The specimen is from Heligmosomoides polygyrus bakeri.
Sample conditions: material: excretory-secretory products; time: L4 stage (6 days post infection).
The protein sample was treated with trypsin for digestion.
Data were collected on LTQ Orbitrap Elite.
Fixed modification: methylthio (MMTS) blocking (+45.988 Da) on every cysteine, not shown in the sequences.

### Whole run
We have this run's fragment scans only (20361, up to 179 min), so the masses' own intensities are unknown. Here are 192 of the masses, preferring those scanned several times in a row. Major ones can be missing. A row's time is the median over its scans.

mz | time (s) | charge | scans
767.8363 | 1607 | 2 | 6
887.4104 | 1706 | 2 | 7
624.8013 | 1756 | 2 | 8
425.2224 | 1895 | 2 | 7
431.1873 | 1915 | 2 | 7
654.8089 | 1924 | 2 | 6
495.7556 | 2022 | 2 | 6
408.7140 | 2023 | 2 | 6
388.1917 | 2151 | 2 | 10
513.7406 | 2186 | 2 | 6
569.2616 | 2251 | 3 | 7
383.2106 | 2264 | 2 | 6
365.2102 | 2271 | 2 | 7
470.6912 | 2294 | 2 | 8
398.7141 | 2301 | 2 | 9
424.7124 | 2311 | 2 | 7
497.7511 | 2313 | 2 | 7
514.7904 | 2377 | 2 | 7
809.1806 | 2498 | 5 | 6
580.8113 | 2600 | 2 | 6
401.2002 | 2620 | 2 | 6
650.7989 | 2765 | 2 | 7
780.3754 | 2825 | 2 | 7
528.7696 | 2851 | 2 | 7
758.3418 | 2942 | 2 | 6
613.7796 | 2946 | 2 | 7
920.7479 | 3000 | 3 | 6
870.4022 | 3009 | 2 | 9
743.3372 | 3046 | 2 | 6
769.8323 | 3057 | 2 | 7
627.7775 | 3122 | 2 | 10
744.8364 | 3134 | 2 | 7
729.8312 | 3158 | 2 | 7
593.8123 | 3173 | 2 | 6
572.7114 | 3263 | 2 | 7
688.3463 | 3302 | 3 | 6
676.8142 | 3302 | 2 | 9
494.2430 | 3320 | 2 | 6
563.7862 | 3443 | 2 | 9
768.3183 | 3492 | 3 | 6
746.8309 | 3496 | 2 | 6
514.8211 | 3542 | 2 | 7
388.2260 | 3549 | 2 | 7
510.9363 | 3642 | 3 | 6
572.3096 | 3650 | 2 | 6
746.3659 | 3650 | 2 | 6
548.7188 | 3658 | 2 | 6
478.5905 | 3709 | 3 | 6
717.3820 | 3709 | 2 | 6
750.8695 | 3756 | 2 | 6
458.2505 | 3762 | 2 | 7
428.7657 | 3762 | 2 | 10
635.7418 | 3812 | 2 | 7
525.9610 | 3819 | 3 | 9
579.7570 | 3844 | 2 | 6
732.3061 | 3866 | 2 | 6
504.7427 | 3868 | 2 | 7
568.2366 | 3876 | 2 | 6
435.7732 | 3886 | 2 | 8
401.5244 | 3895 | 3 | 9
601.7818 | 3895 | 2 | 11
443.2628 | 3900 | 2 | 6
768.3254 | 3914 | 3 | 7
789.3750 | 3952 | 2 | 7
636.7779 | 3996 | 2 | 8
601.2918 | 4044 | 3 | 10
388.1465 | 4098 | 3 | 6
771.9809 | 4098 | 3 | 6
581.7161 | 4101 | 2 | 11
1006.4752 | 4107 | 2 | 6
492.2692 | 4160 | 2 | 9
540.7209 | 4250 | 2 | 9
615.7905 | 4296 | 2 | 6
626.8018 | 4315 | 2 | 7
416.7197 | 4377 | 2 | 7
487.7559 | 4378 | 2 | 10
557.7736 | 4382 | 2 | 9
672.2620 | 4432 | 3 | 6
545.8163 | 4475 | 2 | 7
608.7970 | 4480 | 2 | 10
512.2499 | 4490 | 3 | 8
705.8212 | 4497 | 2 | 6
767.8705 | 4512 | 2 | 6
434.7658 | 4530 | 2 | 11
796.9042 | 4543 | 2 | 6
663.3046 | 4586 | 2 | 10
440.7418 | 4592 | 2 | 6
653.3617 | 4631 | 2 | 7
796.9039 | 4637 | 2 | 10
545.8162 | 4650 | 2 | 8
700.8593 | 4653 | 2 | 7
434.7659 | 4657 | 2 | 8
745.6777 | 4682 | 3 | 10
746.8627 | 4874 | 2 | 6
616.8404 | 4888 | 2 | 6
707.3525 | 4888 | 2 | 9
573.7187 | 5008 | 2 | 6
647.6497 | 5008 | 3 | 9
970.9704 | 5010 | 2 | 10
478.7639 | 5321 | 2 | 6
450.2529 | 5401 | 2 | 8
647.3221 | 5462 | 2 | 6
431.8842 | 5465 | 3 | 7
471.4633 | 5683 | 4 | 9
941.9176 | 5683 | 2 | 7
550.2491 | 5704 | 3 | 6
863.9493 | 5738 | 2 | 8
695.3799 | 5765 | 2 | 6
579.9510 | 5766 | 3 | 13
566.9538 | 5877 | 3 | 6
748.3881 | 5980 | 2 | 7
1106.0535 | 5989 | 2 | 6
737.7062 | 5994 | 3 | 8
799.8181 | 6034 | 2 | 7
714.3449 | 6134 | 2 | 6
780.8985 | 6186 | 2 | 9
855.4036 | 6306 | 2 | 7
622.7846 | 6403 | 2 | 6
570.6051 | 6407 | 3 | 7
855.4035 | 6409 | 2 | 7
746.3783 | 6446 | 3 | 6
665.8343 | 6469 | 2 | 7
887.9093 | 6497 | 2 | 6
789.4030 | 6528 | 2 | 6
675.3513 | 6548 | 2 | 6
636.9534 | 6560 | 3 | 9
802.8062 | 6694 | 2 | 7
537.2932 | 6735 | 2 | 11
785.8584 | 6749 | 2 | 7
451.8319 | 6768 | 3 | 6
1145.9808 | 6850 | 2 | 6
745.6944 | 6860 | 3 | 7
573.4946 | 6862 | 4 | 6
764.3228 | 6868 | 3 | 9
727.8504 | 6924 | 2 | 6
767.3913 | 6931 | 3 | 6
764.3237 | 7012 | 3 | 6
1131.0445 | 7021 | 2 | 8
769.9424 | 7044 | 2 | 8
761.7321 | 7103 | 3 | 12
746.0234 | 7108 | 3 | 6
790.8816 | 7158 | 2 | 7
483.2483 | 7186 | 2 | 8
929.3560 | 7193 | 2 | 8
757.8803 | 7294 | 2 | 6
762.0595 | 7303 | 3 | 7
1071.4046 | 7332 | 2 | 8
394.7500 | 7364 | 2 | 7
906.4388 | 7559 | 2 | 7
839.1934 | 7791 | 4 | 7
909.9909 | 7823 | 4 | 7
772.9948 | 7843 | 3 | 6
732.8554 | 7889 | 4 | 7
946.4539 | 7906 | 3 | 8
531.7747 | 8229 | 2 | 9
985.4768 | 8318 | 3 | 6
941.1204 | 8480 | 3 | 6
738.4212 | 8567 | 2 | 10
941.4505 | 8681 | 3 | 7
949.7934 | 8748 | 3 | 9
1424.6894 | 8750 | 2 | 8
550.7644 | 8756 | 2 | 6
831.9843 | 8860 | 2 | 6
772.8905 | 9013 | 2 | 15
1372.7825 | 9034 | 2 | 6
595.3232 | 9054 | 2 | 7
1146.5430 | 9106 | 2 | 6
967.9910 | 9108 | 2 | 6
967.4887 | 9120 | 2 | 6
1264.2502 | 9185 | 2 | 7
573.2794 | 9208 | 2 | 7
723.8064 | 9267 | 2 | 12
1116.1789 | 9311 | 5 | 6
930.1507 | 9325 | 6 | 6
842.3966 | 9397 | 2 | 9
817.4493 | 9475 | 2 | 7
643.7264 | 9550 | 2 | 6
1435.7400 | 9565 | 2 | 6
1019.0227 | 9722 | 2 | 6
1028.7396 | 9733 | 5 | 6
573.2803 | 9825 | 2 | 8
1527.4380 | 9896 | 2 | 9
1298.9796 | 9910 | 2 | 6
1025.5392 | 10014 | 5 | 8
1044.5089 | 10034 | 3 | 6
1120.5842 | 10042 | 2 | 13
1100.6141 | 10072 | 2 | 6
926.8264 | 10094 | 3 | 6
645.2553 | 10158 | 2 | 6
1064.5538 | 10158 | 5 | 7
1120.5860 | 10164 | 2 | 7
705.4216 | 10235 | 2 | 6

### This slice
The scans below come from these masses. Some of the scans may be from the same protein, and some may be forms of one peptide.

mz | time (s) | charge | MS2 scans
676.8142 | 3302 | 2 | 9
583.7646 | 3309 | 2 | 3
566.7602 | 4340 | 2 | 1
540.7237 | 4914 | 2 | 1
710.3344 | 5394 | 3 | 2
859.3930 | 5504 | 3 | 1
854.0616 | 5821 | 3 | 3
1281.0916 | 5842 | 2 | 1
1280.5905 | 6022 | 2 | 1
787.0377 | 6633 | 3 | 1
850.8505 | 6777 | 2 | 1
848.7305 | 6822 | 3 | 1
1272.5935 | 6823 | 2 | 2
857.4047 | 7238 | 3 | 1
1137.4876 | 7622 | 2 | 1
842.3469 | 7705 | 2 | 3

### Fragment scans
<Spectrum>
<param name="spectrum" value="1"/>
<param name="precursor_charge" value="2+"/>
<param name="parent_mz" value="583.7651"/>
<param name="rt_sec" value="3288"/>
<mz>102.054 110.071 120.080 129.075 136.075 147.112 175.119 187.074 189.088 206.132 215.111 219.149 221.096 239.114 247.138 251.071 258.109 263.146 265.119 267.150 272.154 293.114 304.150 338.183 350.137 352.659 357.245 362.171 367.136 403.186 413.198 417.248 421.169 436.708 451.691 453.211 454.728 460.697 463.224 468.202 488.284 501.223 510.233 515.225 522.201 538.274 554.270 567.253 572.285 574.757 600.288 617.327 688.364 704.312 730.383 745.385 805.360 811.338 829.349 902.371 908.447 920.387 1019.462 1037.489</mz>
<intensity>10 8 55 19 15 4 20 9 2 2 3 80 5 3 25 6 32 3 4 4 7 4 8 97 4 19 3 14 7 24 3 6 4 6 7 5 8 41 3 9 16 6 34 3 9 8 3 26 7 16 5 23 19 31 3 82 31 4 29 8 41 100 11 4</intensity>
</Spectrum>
Putative peptide: FVDTHNDYR (0.99)
Protein: Venom allergen/ancylostoma secreted protein-like 7 isoform 1 (G4XWX4)
Ions assigned:
110.071,imm. H
120.080,imm. F
136.075,imm. Y
175.119,y1
219.149,a2
239.114,int(TH)
338.183,y2
352.659,y5 2+
362.171,b3
367.136,int(HND)
403.186,y6 2+
451.691,y7-H2O 2+
453.211,y3
460.697,y7 2+
463.224,b4
501.223,y8-H2O 2+
510.233,y8 2+
567.253,y4
574.757,prec-H2O 2+
704.312,y5
805.360,y6
811.338,b7-H2O
829.349,b7
902.371,y7-H2O
920.387,y7
1019.462,y8

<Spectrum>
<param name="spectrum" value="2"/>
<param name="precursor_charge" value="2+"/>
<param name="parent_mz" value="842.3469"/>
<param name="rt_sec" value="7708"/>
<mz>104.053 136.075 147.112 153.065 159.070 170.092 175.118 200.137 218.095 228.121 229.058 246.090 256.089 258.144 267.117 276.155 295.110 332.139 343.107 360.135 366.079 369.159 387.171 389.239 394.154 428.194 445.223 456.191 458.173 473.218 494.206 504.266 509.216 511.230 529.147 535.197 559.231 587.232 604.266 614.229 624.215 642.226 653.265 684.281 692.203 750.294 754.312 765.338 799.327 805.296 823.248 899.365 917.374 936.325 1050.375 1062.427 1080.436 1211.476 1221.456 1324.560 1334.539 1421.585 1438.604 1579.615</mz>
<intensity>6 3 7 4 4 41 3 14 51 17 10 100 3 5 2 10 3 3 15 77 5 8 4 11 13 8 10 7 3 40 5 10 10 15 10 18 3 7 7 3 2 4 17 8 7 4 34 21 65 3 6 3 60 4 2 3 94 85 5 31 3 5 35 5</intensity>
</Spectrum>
Putative peptide: NMNLMYYTCDIEK (0.99)
Protein: Venom allergen/ancylostoma secreted protein-like 7 isoform 1 (G4XWX4)
Ions assigned:
104.053,imm. M
136.075,imm. Y
147.112,y1
218.095,a2
246.090,b2
258.144,y2-H2O
267.117,int(MY-CO)
276.155,y2
295.110,int(MY)
332.139,a3
343.107,b3-NH3
360.135,b3
366.079,int(TCD)
389.239,y3
445.223,a4
456.191,b4-NH3
458.173,int(MYY)
473.218,b4
504.266,y4
587.232,b5-NH3
653.265,y5
750.294,b6-NH3
754.312,y6
899.365,y7-H2O
917.374,y7
1062.427,y8-H2O
1080.436,y8
1211.476,y9
1324.560,y10
1421.585,y11-NH3
1438.604,y11

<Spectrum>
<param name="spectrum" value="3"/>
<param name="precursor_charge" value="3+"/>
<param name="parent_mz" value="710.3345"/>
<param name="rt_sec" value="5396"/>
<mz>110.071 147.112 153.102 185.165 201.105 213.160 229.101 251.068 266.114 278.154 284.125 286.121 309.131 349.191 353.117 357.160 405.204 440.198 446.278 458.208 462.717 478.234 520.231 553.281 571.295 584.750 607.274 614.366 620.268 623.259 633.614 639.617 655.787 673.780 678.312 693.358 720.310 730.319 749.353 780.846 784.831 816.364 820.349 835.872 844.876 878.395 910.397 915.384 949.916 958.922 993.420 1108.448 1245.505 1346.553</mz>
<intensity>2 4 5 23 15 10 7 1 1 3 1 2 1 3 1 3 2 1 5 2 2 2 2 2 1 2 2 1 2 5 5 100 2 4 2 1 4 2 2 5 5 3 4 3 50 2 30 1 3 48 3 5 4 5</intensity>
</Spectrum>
Putative peptide: LVPMGATITHDDEAAEEAMK (0.99)
Protein: Venom allergen/ancylostoma secreted protein-like 7 isoform 1 (G4XWX4)
Ions assigned:
110.071,imm. H
147.112,y1
185.165,a2
201.105,int(PM-CO)
213.160,b2
229.101,int(PM)
278.154,y2
286.121,int(PMG)
349.191,y3
357.160,int(PMGA)
458.208,int(PMGAT)
478.234,y4
571.295,int(PMGATI)
607.274,y5
623.259,y11 2+
639.617,y18 3+
673.780,y12 2+
678.312,y6
730.319,y13 2+
749.353,y7
780.846,y14 2+
816.364,y15 2+
835.872,y16-H2O 2+
844.876,y16 2+
878.395,y8
910.397,y17 2+
949.916,y18-H2O 2+
958.922,y18 2+
993.420,y9
1108.448,y10
1245.505,y11
1346.553,y12

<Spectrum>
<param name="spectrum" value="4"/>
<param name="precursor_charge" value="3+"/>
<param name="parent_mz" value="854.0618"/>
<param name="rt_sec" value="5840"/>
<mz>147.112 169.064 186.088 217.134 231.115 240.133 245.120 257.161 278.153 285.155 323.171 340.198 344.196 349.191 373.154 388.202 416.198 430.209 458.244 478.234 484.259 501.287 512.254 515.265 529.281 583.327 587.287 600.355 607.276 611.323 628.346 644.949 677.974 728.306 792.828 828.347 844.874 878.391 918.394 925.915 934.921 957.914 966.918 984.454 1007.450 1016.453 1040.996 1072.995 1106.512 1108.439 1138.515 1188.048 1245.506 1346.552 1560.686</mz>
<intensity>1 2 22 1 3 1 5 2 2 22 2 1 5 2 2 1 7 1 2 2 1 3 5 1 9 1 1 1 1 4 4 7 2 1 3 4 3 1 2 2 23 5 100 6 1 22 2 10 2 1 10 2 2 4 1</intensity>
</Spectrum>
Against scan 3, the neutral mass is about 431.18 Da heavier. Recurring here: scan 3's y3, y4, y5, y8, y10, y11, y12 and y16 2+.
Putative peptide: ANVMLVPM(ox)GATITHDDEAAEEAMK (0.99)
Protein: Venom allergen/ancylostoma secreted protein-like 7 isoform 1 (G4XWX4)
Ions assigned:
147.112,y1
169.064,b2-NH3
186.088,b2
231.115,int(VM)
257.161,a3
278.153,y2
285.155,b3
349.191,y3
373.154,int(PM(ox)GA)
388.202,a4
416.198,b4
458.244,int(NVML)
478.234,y4
501.287,a5
512.254,b5-NH3
529.281,b5
587.287,int(PM(ox)GATI)
600.355,a6
607.276,y5
611.323,b6-NH3
628.346,b6
844.874,y16 2+
878.391,y8
918.394,y17 2+
934.921,y18-CH4SO 2+
957.914,y18-H2O 2+
966.918,y18 2+
984.454,y19-CH4SO 2+
1007.450,y19-H2O 2+
1016.453,y19 2+
1040.996,y20-CH4SO 2+
1072.995,y20 2+
1106.512,y21-CH4SO 2+
1108.439,y10
1138.515,y21 2+
1188.048,y22 2+
1245.506,y11
1346.552,y12
1560.686,y14

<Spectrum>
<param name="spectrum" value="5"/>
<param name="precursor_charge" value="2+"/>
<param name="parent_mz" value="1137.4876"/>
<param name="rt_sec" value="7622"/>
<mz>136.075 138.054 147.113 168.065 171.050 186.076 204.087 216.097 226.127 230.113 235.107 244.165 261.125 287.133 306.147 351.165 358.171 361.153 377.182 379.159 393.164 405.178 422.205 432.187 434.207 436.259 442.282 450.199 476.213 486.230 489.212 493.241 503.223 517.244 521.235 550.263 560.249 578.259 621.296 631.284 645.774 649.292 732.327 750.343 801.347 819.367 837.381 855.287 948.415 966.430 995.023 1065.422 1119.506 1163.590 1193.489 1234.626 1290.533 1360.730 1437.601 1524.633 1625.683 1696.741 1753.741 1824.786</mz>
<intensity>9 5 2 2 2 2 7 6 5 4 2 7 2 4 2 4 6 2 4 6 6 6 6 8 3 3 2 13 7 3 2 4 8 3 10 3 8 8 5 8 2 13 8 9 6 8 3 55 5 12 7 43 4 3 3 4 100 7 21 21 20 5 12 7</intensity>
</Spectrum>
Putative peptide: SGAYAAGATSFPQPLPCSECPK (0.99)
Protein: Kunitz/Bovine pancreatic trypsin inhibitor domain protein (HPBE_LOCUS539, A0A183F2Z8)
Ions assigned:
136.075,imm. Y
147.113,y1
216.097,b3
230.113,int(GAT)
235.107,int(AY)
244.165,y2
306.147,int(AYA)
351.165,a4
361.153,b4-H2O
377.182,int(AYAA)
379.159,b4
393.164,y3
422.205,a5
432.187,b5-H2O
436.259,int(PQPL)
450.199,b5
493.241,a6
503.223,b6-H2O
521.235,b6
550.263,a7
560.249,b7-H2O
578.259,b7
621.296,a8
631.284,b8-H2O
645.774,y11 2+
649.292,b8
732.327,b9-H2O
750.343,b9
819.367,b10-H2O
837.381,b10
855.287,y7
948.415,y18 2+
966.430,b11-H2O
1065.422,y9
1193.489,y10
1290.533,y11
1437.601,y12
1524.633,y13
1625.683,y14
1753.741,y16
1824.786,y17

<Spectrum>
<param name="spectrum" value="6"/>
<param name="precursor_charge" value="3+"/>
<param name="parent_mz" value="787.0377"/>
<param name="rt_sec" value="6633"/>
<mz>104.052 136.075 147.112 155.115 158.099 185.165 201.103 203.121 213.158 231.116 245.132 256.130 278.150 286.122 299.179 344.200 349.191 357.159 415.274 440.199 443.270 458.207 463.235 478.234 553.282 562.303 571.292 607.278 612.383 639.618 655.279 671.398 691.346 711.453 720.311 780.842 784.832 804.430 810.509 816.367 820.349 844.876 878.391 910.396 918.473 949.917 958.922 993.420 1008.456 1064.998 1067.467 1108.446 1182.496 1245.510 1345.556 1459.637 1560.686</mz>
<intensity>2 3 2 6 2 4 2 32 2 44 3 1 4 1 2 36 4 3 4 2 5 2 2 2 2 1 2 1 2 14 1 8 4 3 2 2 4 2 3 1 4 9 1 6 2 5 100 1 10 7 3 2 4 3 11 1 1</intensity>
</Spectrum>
Relative to scan 3, this peptide measures about 230.11 Da heavier. The peaks in common include scan 3's y9, y10, y11, y14 2+, y15 2+, y16 2+, y17 2+ and y18 2+. Shifted by that mass: scan 3's b2 to 443.270 (b4 here).
Putative peptide: VMLVPMGATITHDDEAAEEAMK (0.99)
Protein: Venom allergen/ancylostoma secreted protein-like 7 isoform 1 (G4XWX4)
Ions assigned:
104.052,imm. M
147.112,y1
185.165,int(LV-CO)
203.121,a2
213.158,int(LV)
231.116,b2
245.132,int(ML)
278.150,y2
286.122,int(PMG)
344.200,b3
349.191,y3
357.159,int(PMGA)
415.274,a4
443.270,b4
458.207,int(PMGAT)
478.234,y4
571.292,int(PMGATI)
607.278,y5
780.842,y14 2+
816.367,y15 2+
844.876,y16 2+
878.391,y8
910.396,y17 2+
949.917,y18-H2O 2+
958.922,y18 2+
993.420,y9
1008.456,y19 2+
1064.998,y20 2+
1108.446,y10
1245.510,y11
1459.637,y13
1560.686,y14

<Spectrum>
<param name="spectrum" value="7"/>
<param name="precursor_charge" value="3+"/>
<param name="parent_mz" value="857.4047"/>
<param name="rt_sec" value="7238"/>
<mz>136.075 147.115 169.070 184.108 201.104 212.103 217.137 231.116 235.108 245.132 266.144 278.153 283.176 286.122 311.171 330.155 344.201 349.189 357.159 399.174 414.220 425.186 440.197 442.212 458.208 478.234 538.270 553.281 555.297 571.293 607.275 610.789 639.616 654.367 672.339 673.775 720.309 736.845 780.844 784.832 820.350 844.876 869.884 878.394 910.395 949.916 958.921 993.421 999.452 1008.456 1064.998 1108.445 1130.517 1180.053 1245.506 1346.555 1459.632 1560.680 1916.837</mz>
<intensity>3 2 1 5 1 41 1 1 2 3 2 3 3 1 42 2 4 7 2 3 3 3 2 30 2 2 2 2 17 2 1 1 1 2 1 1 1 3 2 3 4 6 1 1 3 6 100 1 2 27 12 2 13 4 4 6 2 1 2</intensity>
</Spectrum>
Compared with scan 4, this peptide measures about 10.03 Da heavier. Recurring here: that scan's y4, y5, y8, y10, y11, y12, y14 and y16 2+.
Putative peptide: (+26)-ANVMLVPMGATITHDDEAAEEAMK (0.85)
Protein: Venom allergen/ancylostoma secreted protein-like 7 isoform 1 (G4XWX4)
Ions assigned:
147.115,y1
184.108,a2
212.103,b2
217.137,int(ML-CO)
231.116,int(VM)
245.132,int(ML)
278.153,y2
283.176,a3
286.122,int(PMG)
311.171,b3
344.201,int(VML)
349.189,y3
357.159,int(PMGA)
414.220,a4
425.186,b4-NH3
442.212,b4
458.208,int(PMGAT)
478.234,y4
538.270,b5-NH3
555.297,b5
571.293,int(PMGATI)
607.275,y5
654.367,b6
673.775,y12 2+
780.844,y14 2+
844.876,y16 2+
878.394,y8
910.395,y17 2+
949.916,y18-H2O 2+
958.921,y18 2+
993.421,y9
999.452,y19-H2O 2+
1008.456,y19 2+
1064.998,y20 2+
1108.445,y10
1130.517,y21 2+
1180.053,y22 2+
1245.506,y11
1346.555,y12
1459.632,y13
1560.680,y14
1916.837,y18

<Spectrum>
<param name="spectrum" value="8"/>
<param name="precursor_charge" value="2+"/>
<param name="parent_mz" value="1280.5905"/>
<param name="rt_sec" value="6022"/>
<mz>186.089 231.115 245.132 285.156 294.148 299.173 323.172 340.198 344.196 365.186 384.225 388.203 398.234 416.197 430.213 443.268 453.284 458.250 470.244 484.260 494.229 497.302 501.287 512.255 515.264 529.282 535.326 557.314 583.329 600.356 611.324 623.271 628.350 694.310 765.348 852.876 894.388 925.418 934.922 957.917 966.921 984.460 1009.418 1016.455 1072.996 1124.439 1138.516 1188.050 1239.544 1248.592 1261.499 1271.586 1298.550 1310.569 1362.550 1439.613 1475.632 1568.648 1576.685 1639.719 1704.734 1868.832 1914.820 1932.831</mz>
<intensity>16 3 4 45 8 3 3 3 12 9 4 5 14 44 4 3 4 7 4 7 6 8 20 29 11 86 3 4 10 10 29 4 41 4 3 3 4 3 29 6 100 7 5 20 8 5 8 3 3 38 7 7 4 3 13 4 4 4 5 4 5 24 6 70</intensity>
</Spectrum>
The same neutral mass as scan 4, in a different charge state, but 3 min later. A modification may sit on another residue here, which would move the fragments between the two sites. Recurring here: that scan's b4, b5, b6, y18 2+, y19 2+, y20 2+, y21 2+ and y22 2+.
Putative peptide: ANVMLVPMGATITHDDEAAEEAM(ox)K (0.99)
Protein: Venom allergen/ancylostoma secreted protein-like 7 isoform 1 (G4XWX4)
Ions assigned:
186.089,b2
231.115,int(VM)
245.132,int(ML)
285.156,b3
294.148,y2
365.186,y3
388.203,a4
416.197,b4
443.268,int(VMLV)
494.229,y4
501.287,a5
512.255,b5-NH3
529.282,b5
600.356,a6
611.324,b6-NH3
623.271,y5
628.350,b6
694.310,y6
765.348,y7
852.876,y16 2+
894.388,y8
934.922,y18-CH4SO 2+
957.917,y18-H2O 2+
966.921,y18 2+
984.460,y19-CH4SO 2+
1009.418,y9
1016.455,y19 2+
1072.996,y20 2+
1124.439,y10
1138.516,y21 2+
1188.050,y22 2+
1248.592,prec-CH4SO 2+
1261.499,y11
1271.586,prec-H2O 2+
1298.550,y12-CH4SO
1362.550,y12
1475.632,y13
1576.685,y14
1704.734,y16
1868.832,y18-CH4SO
1914.820,y18-H2O
1932.831,y18

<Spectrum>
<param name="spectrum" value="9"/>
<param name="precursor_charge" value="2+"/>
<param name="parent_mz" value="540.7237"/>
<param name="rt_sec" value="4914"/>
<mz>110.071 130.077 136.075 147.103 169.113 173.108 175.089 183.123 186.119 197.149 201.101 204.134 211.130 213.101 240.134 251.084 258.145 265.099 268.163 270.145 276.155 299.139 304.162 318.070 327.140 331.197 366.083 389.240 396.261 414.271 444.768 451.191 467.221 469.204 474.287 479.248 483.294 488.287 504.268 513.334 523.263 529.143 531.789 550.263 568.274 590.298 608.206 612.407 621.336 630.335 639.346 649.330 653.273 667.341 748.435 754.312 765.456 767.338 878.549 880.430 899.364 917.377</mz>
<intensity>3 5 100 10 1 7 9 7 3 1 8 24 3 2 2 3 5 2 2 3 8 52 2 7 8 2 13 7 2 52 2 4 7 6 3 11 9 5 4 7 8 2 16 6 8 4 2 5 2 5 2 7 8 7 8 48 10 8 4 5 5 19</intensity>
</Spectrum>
Compared with scan 2, this peptide measures about 603.25 Da lighter. Shared peaks include that scan's y2, y3, y4, y6 and y7.
Putative peptide: YYTCDIEK (0.99)
Protein: Venom allergen/ancylostoma secreted protein-like 7 isoform 1 (G4XWX4)
Ions assigned:
136.075,imm. Y
258.145,y2-H2O
276.155,y2
299.139,a2
389.240,y3
504.268,y4
529.143,int(YTCD)
754.312,y6
899.364,y7-H2O
917.377,y7

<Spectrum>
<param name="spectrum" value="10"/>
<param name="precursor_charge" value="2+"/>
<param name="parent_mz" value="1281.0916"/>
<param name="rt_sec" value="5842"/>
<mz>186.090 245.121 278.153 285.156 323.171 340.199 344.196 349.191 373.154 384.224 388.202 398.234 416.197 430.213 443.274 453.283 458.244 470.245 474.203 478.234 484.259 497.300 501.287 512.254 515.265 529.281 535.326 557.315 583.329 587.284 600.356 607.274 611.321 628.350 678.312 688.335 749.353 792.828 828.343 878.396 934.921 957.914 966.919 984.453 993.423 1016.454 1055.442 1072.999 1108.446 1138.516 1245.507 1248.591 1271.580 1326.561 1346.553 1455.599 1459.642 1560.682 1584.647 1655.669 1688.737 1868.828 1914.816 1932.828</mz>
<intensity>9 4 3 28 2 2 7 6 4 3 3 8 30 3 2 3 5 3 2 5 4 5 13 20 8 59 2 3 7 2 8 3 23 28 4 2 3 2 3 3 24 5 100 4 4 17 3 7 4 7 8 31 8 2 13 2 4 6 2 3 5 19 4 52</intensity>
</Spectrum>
Putative peptide: ANVMLVPM(ox)GATITHDDEAAEEAMK at M+1 (0.70); alternatively ANVMLVP(ox)MGATITHDDEAAEEAMK at M+1 (0.30)
Localization is not certain.
Protein: Venom allergen/ancylostoma secreted protein-like 7 isoform 1 (G4XWX4)
Ions assigned (first sequence):
186.090,b2
278.153,y2
285.156,b3
349.191,y3
373.154,int(PM(ox)GA)
388.202,a4
416.197,b4
458.244,int(NVML)
474.203,int(PM(ox)GAT)
478.234,y4
501.287,a5
512.254,b5-NH3
529.281,b5
587.284,int(PM(ox)GATI)
600.356,a6
607.274,y5
611.321,b6-NH3
628.350,b6
678.312,y6
749.353,y7
878.396,y8
934.921,y18-CH4SO 2+
957.914,y18-H2O 2+
966.919,y18 2+
984.453,y19-CH4SO 2+
993.423,y9
1016.454,y19 2+
1072.999,y20 2+
1108.446,y10
1138.516,y21 2+
1245.507,y11
1248.591,prec-CH4SO 2+
1271.580,prec-H2O 2+
1346.553,y12
1459.642,y13
1560.682,y14
1688.737,y16
1868.828,y18-CH4SO
1914.816,y18-H2O
1932.828,y18

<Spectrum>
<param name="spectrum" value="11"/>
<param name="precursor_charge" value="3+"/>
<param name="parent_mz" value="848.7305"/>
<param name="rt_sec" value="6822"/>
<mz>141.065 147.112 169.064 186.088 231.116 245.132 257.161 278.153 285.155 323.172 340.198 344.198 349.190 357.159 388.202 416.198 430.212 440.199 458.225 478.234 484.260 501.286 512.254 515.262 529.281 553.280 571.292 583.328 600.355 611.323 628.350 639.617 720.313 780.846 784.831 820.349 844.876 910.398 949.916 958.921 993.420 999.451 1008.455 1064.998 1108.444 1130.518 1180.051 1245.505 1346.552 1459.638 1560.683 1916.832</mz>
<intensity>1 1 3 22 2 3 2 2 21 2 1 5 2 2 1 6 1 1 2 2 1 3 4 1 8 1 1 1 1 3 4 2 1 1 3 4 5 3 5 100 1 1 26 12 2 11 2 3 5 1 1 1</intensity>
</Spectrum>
Relative to scan 4, the neutral mass is about 15.99 Da lighter. Recurring here: scan 4's y2, y3, y4, y10, y11, y12, y14 and y16 2+. Moved by the same mass, divided by the ion's charge: that scan's y17 2+ to 910.398, y18 2+ to 958.921, y19 2+ to 1008.455, y20 2+ to 1064.998, y21 2+ to 1130.518.
Putative peptide: ANVMLVPMGATITHDDEAAEEAMK (0.99)
Protein: Venom allergen/ancylostoma secreted protein-like 7 isoform 1 (G4XWX4)
Ions assigned:
147.112,y1
186.088,b2
231.116,int(VM)
245.132,int(ML)
257.161,a3
278.153,y2
285.155,b3
344.198,int(VML)
349.190,y3
357.159,int(PMGA)
388.202,a4
416.198,b4
478.234,y4
501.286,a5
512.254,b5-NH3
529.281,b5
571.292,int(PMGATI)
600.355,a6
611.323,b6-NH3
628.350,b6
780.846,y14 2+
844.876,y16 2+
910.398,y17 2+
949.916,y18-H2O 2+
958.921,y18 2+
993.420,y9
999.451,y19-H2O 2+
1008.455,y19 2+
1064.998,y20 2+
1108.444,y10
1130.518,y21 2+
1180.051,y22 2+
1245.505,y11
1346.552,y12
1459.638,y13
1560.683,y14
1916.832,y18

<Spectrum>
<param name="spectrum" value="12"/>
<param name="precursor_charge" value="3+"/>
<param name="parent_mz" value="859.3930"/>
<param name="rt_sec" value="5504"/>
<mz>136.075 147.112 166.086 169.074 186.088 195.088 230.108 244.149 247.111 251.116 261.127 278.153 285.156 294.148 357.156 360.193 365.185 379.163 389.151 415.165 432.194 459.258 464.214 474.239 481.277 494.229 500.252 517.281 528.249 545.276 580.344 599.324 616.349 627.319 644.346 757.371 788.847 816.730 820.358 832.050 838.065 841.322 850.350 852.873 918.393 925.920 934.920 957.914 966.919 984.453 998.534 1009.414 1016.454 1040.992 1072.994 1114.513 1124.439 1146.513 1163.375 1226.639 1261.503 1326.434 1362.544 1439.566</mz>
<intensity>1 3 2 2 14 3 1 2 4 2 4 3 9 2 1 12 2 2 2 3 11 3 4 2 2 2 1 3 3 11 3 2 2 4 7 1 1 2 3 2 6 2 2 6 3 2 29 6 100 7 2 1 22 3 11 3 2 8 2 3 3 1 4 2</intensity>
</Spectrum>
Compared with scan 8, the neutral mass is about 15.99 Da heavier. Recurring here: that scan's y9, y10, y11, y12, y16 2+, y18 2+, y19 2+ and y20 2+. Moved by the same mass, divided by the ion's charge: that scan's b4 to 432.194, b5 to 545.276, b6 to 644.346, y21 2+ to 1146.513.
Putative peptide: ANVM(ox)LVPMGATITHDDEAAEEAM(ox)K (0.99)
Protein: Venom allergen/ancylostoma secreted protein-like 7 isoform 1 (G4XWX4)
Ions assigned:
147.112,y1
186.088,b2
247.111,int(VM(ox))
261.127,int(M(ox)L)
285.156,b3
294.148,y2
360.193,int(VM(ox)L)
365.185,y3
415.165,b4-NH3
432.194,b4
474.239,int(NVM(ox)L)
481.277,b5-CH4SO
494.229,y4
517.281,a5
528.249,b5-NH3
545.276,b5
580.344,b6-CH4SO
616.349,a6
627.319,b6-NH3
644.346,b6
788.847,y14 2+
838.065,prec-CH4SO 3+
852.873,y16 2+
918.393,y17 2+
934.920,y18-CH4SO 2+
957.914,y18-H2O 2+
966.919,y18 2+
984.453,y19-CH4SO 2+
1009.414,y9
1016.454,y19 2+
1040.992,y20-CH4SO 2+
1072.994,y20 2+
1114.513,y21-CH4SO 2+
1124.439,y10
1146.513,y21 2+
1261.503,y11
1362.544,y12

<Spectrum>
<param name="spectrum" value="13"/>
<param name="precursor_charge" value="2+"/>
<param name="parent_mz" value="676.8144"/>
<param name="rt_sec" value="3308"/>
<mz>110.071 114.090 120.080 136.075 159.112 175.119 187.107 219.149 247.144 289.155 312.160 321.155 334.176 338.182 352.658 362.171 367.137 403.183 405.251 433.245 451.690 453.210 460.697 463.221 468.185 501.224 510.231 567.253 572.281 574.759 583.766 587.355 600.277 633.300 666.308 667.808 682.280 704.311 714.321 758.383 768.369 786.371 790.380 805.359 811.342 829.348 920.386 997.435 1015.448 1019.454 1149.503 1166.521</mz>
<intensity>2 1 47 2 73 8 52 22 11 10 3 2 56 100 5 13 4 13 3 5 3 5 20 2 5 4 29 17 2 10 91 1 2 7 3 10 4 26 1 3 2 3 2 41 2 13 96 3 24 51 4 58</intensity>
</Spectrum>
Relative to scan 1, the neutral mass is about 186.10 Da heavier. Shared peaks include that scan's y5, y5 2+, y6, y6 2+, y7, y7 2+, y8 and y8 2+. Shifted by that mass: scan 1's b7 to 1015.448 (b9 here).
Putative peptide: SVFVDTHNDYR (0.99)
Protein: Venom allergen/ancylostoma secreted protein-like 7 isoform 1 (G4XWX4)
Ions assigned:
110.071,imm. H
120.080,imm. F
136.075,imm. Y
159.112,a2
175.119,y1
187.107,b2
219.149,int(VF-CO)
247.144,int(VF)
321.155,y2-NH3
334.176,b3
338.182,y2
352.658,y5 2+
362.171,int(FVD)
367.137,int(HND)
403.183,y6 2+
405.251,a4
433.245,b4
451.690,y7-H2O 2+
453.210,y3
460.697,y7 2+
463.221,int(FVDT)
468.185,int(DTHN)
501.224,y8-H2O 2+
510.231,y8 2+
567.253,y4
574.759,y9-H2O 2+
583.766,y9 2+
633.300,y10 2+
667.808,prec-H2O 2+
704.311,y5
758.383,a7
768.369,b7-H2O
786.371,b7
805.359,y6
920.386,y7
997.435,b9-H2O
1015.448,b9
1019.454,y8
1149.503,y9-NH3
1166.521,y9

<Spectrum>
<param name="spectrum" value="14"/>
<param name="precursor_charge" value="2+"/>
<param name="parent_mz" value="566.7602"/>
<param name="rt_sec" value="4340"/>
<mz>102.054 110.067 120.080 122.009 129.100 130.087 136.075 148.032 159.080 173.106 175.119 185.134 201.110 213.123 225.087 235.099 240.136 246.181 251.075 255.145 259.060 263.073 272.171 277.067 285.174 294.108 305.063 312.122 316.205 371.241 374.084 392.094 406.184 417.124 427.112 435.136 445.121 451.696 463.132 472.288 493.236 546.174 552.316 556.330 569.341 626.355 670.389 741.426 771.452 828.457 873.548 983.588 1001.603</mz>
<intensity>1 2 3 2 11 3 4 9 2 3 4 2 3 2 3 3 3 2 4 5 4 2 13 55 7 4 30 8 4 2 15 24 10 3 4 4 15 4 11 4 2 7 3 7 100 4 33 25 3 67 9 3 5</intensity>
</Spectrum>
Putative peptide: (+26)-ECSATPTVPR (0.90)
Protein: Venom allergen/ancylostoma secreted protein-like 7 isoform 1 (G4XWX4)
Ions assigned:
102.054,imm. E
175.119,y1
255.145,y2-NH3
272.171,y2
277.067,a2
285.174,y5 2+
305.063,b2
371.241,y3
374.084,b3-H2O
392.094,b3
435.136,a4
445.121,b4-H2O
463.132,b4
472.288,y4
546.174,b5-H2O
552.316,y5-NH3
569.341,y5
670.389,y6
741.426,y7
828.457,y8

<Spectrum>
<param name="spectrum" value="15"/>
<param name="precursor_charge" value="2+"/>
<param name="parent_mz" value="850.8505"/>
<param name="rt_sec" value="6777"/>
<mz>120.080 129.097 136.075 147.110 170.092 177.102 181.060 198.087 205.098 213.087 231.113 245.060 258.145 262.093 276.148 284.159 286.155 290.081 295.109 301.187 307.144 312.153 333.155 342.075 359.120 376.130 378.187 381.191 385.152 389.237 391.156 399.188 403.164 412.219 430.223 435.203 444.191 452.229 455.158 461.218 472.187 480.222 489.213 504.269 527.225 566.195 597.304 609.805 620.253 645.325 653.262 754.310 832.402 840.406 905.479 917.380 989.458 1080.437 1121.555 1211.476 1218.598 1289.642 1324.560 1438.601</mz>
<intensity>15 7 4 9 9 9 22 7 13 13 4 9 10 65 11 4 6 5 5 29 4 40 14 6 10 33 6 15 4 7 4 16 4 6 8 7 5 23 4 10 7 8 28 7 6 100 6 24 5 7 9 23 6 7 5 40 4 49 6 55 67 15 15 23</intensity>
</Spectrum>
Putative peptide: NM(ox)NLMYYTCDIEK at M+1 (0.99)
Protein: Venom allergen/ancylostoma secreted protein-like 7 isoform 1 (G4XWX4)
Ions assigned:
136.075,imm. Y
198.087,b2-CH4SO
245.060,b2-NH3
258.145,y2-H2O
376.130,b3
389.237,y3
461.218,a4
472.187,b4-NH3
489.213,b4
504.269,y4
620.253,b5
653.262,y5
754.310,y6
917.380,y7
1080.437,y8
1211.476,y9
1324.560,y10
1438.601,y11

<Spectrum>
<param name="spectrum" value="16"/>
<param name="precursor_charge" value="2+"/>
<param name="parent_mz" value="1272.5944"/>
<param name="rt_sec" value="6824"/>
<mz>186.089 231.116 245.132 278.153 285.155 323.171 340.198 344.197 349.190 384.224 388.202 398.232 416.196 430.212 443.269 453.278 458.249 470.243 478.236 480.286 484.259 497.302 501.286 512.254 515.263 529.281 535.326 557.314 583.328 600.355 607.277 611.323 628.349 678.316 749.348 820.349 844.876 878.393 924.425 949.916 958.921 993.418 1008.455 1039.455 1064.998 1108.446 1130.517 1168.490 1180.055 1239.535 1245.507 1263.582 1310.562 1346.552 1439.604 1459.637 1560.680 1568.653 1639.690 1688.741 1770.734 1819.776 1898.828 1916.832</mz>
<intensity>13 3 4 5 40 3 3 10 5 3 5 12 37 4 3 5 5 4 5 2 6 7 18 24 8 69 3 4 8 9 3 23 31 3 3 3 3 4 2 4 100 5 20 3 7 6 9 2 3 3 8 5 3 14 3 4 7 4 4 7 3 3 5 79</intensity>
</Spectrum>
Same neutral mass as scan 11, at another charge and at about the same time. Shared peaks include scan 11's y14, y16 2+, y18, y18 2+, y19 2+, y20 2+, y21 2+ and y22 2+.
Putative peptide: ANVMLVPMGATITHDDEAAEEAMK (0.99)
Protein: Venom allergen/ancylostoma secreted protein-like 7 isoform 1 (G4XWX4)
Ions assigned:
186.089,b2
231.116,int(VM)
245.132,int(ML)
278.153,y2
285.155,b3
349.190,y3
388.202,a4
416.196,b4
443.269,int(VMLV)
478.236,y4
501.286,a5
512.254,b5-NH3
529.281,b5
600.355,a6
607.277,y5
611.323,b6-NH3
628.349,b6
678.316,y6
749.348,y7
844.876,y16 2+
878.393,y8
949.916,y18-H2O 2+
958.921,y18 2+
993.418,y9
1008.455,y19 2+
1064.998,y20 2+
1108.446,y10
1130.517,y21 2+
1180.055,y22 2+
1245.507,y11
1263.582,prec-H2O 2+
1346.552,y12
1459.637,y13
1560.680,y14
1688.741,y16
1819.776,y17
1898.828,y18-H2O
1916.832,y18

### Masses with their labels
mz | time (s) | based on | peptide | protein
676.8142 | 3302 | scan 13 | SVFVDTHNDYR | Venom allergen/ancylostoma secreted protein-like 7 isoform 1 (G4XWX4)
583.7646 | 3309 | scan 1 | FVDTHNDYR | Venom allergen/ancylostoma secreted protein-like 7 isoform 1 (G4XWX4)
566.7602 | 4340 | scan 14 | (+26)-ECSATPTVPR | Venom allergen/ancylostoma secreted protein-like 7 isoform 1 (G4XWX4)
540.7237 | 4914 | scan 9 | YYTCDIEK | Venom allergen/ancylostoma secreted protein-like 7 isoform 1 (G4XWX4)
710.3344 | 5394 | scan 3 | LVPMGATITHDDEAAEEAMK | Venom allergen/ancylostoma secreted protein-like 7 isoform 1 (G4XWX4)
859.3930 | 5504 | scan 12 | ANVM(ox)LVPMGATITHDDEAAEEAM(ox)K | Venom allergen/ancylostoma secreted protein-like 7 isoform 1 (G4XWX4)
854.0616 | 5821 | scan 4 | ANVMLVPM(ox)GATITHDDEAAEEAMK | Venom allergen/ancylostoma secreted protein-like 7 isoform 1 (G4XWX4)
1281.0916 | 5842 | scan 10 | ANVMLVPM(ox)GATITHDDEAAEEAMK at M+1 (site uncertain) | Venom allergen/ancylostoma secreted protein-like 7 isoform 1 (G4XWX4)
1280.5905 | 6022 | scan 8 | ANVMLVPMGATITHDDEAAEEAM(ox)K | Venom allergen/ancylostoma secreted protein-like 7 isoform 1 (G4XWX4)
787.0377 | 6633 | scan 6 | VMLVPMGATITHDDEAAEEAMK | Venom allergen/ancylostoma secreted protein-like 7 isoform 1 (G4XWX4)
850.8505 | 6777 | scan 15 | NM(ox)NLMYYTCDIEK at M+1 | Venom allergen/ancylostoma secreted protein-like 7 isoform 1 (G4XWX4)
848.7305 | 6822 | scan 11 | ANVMLVPMGATITHDDEAAEEAMK | Venom allergen/ancylostoma secreted protein-like 7 isoform 1 (G4XWX4)
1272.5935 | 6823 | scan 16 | ANVMLVPMGATITHDDEAAEEAMK | Venom allergen/ancylostoma secreted protein-like 7 isoform 1 (G4XWX4)
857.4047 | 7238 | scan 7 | (+26)-ANVMLVPMGATITHDDEAAEEAMK | Venom allergen/ancylostoma secreted protein-like 7 isoform 1 (G4XWX4)
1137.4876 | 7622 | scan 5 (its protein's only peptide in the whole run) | SGAYAAGATSFPQPLPCSECPK | Kunitz/Bovine pancreatic trypsin inhibitor domain protein (A0A183F2Z8) (rests on one peptide)
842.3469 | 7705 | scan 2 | NMNLMYYTCDIEK | Venom allergen/ancylostoma secreted protein-like 7 isoform 1 (G4XWX4)

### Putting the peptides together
- Scans 1, 2, 3, 4, 6, 7, 8, 9, 10, 11, 12, 13, 14, 15 and 16: 8 peptides of Venom allergen/ancylostoma secreted protein-like 7 isoform 1 (G4XWX4). These scans cover residues 43-53, 74-86, 94-103 and 107-130 of its 235 residues.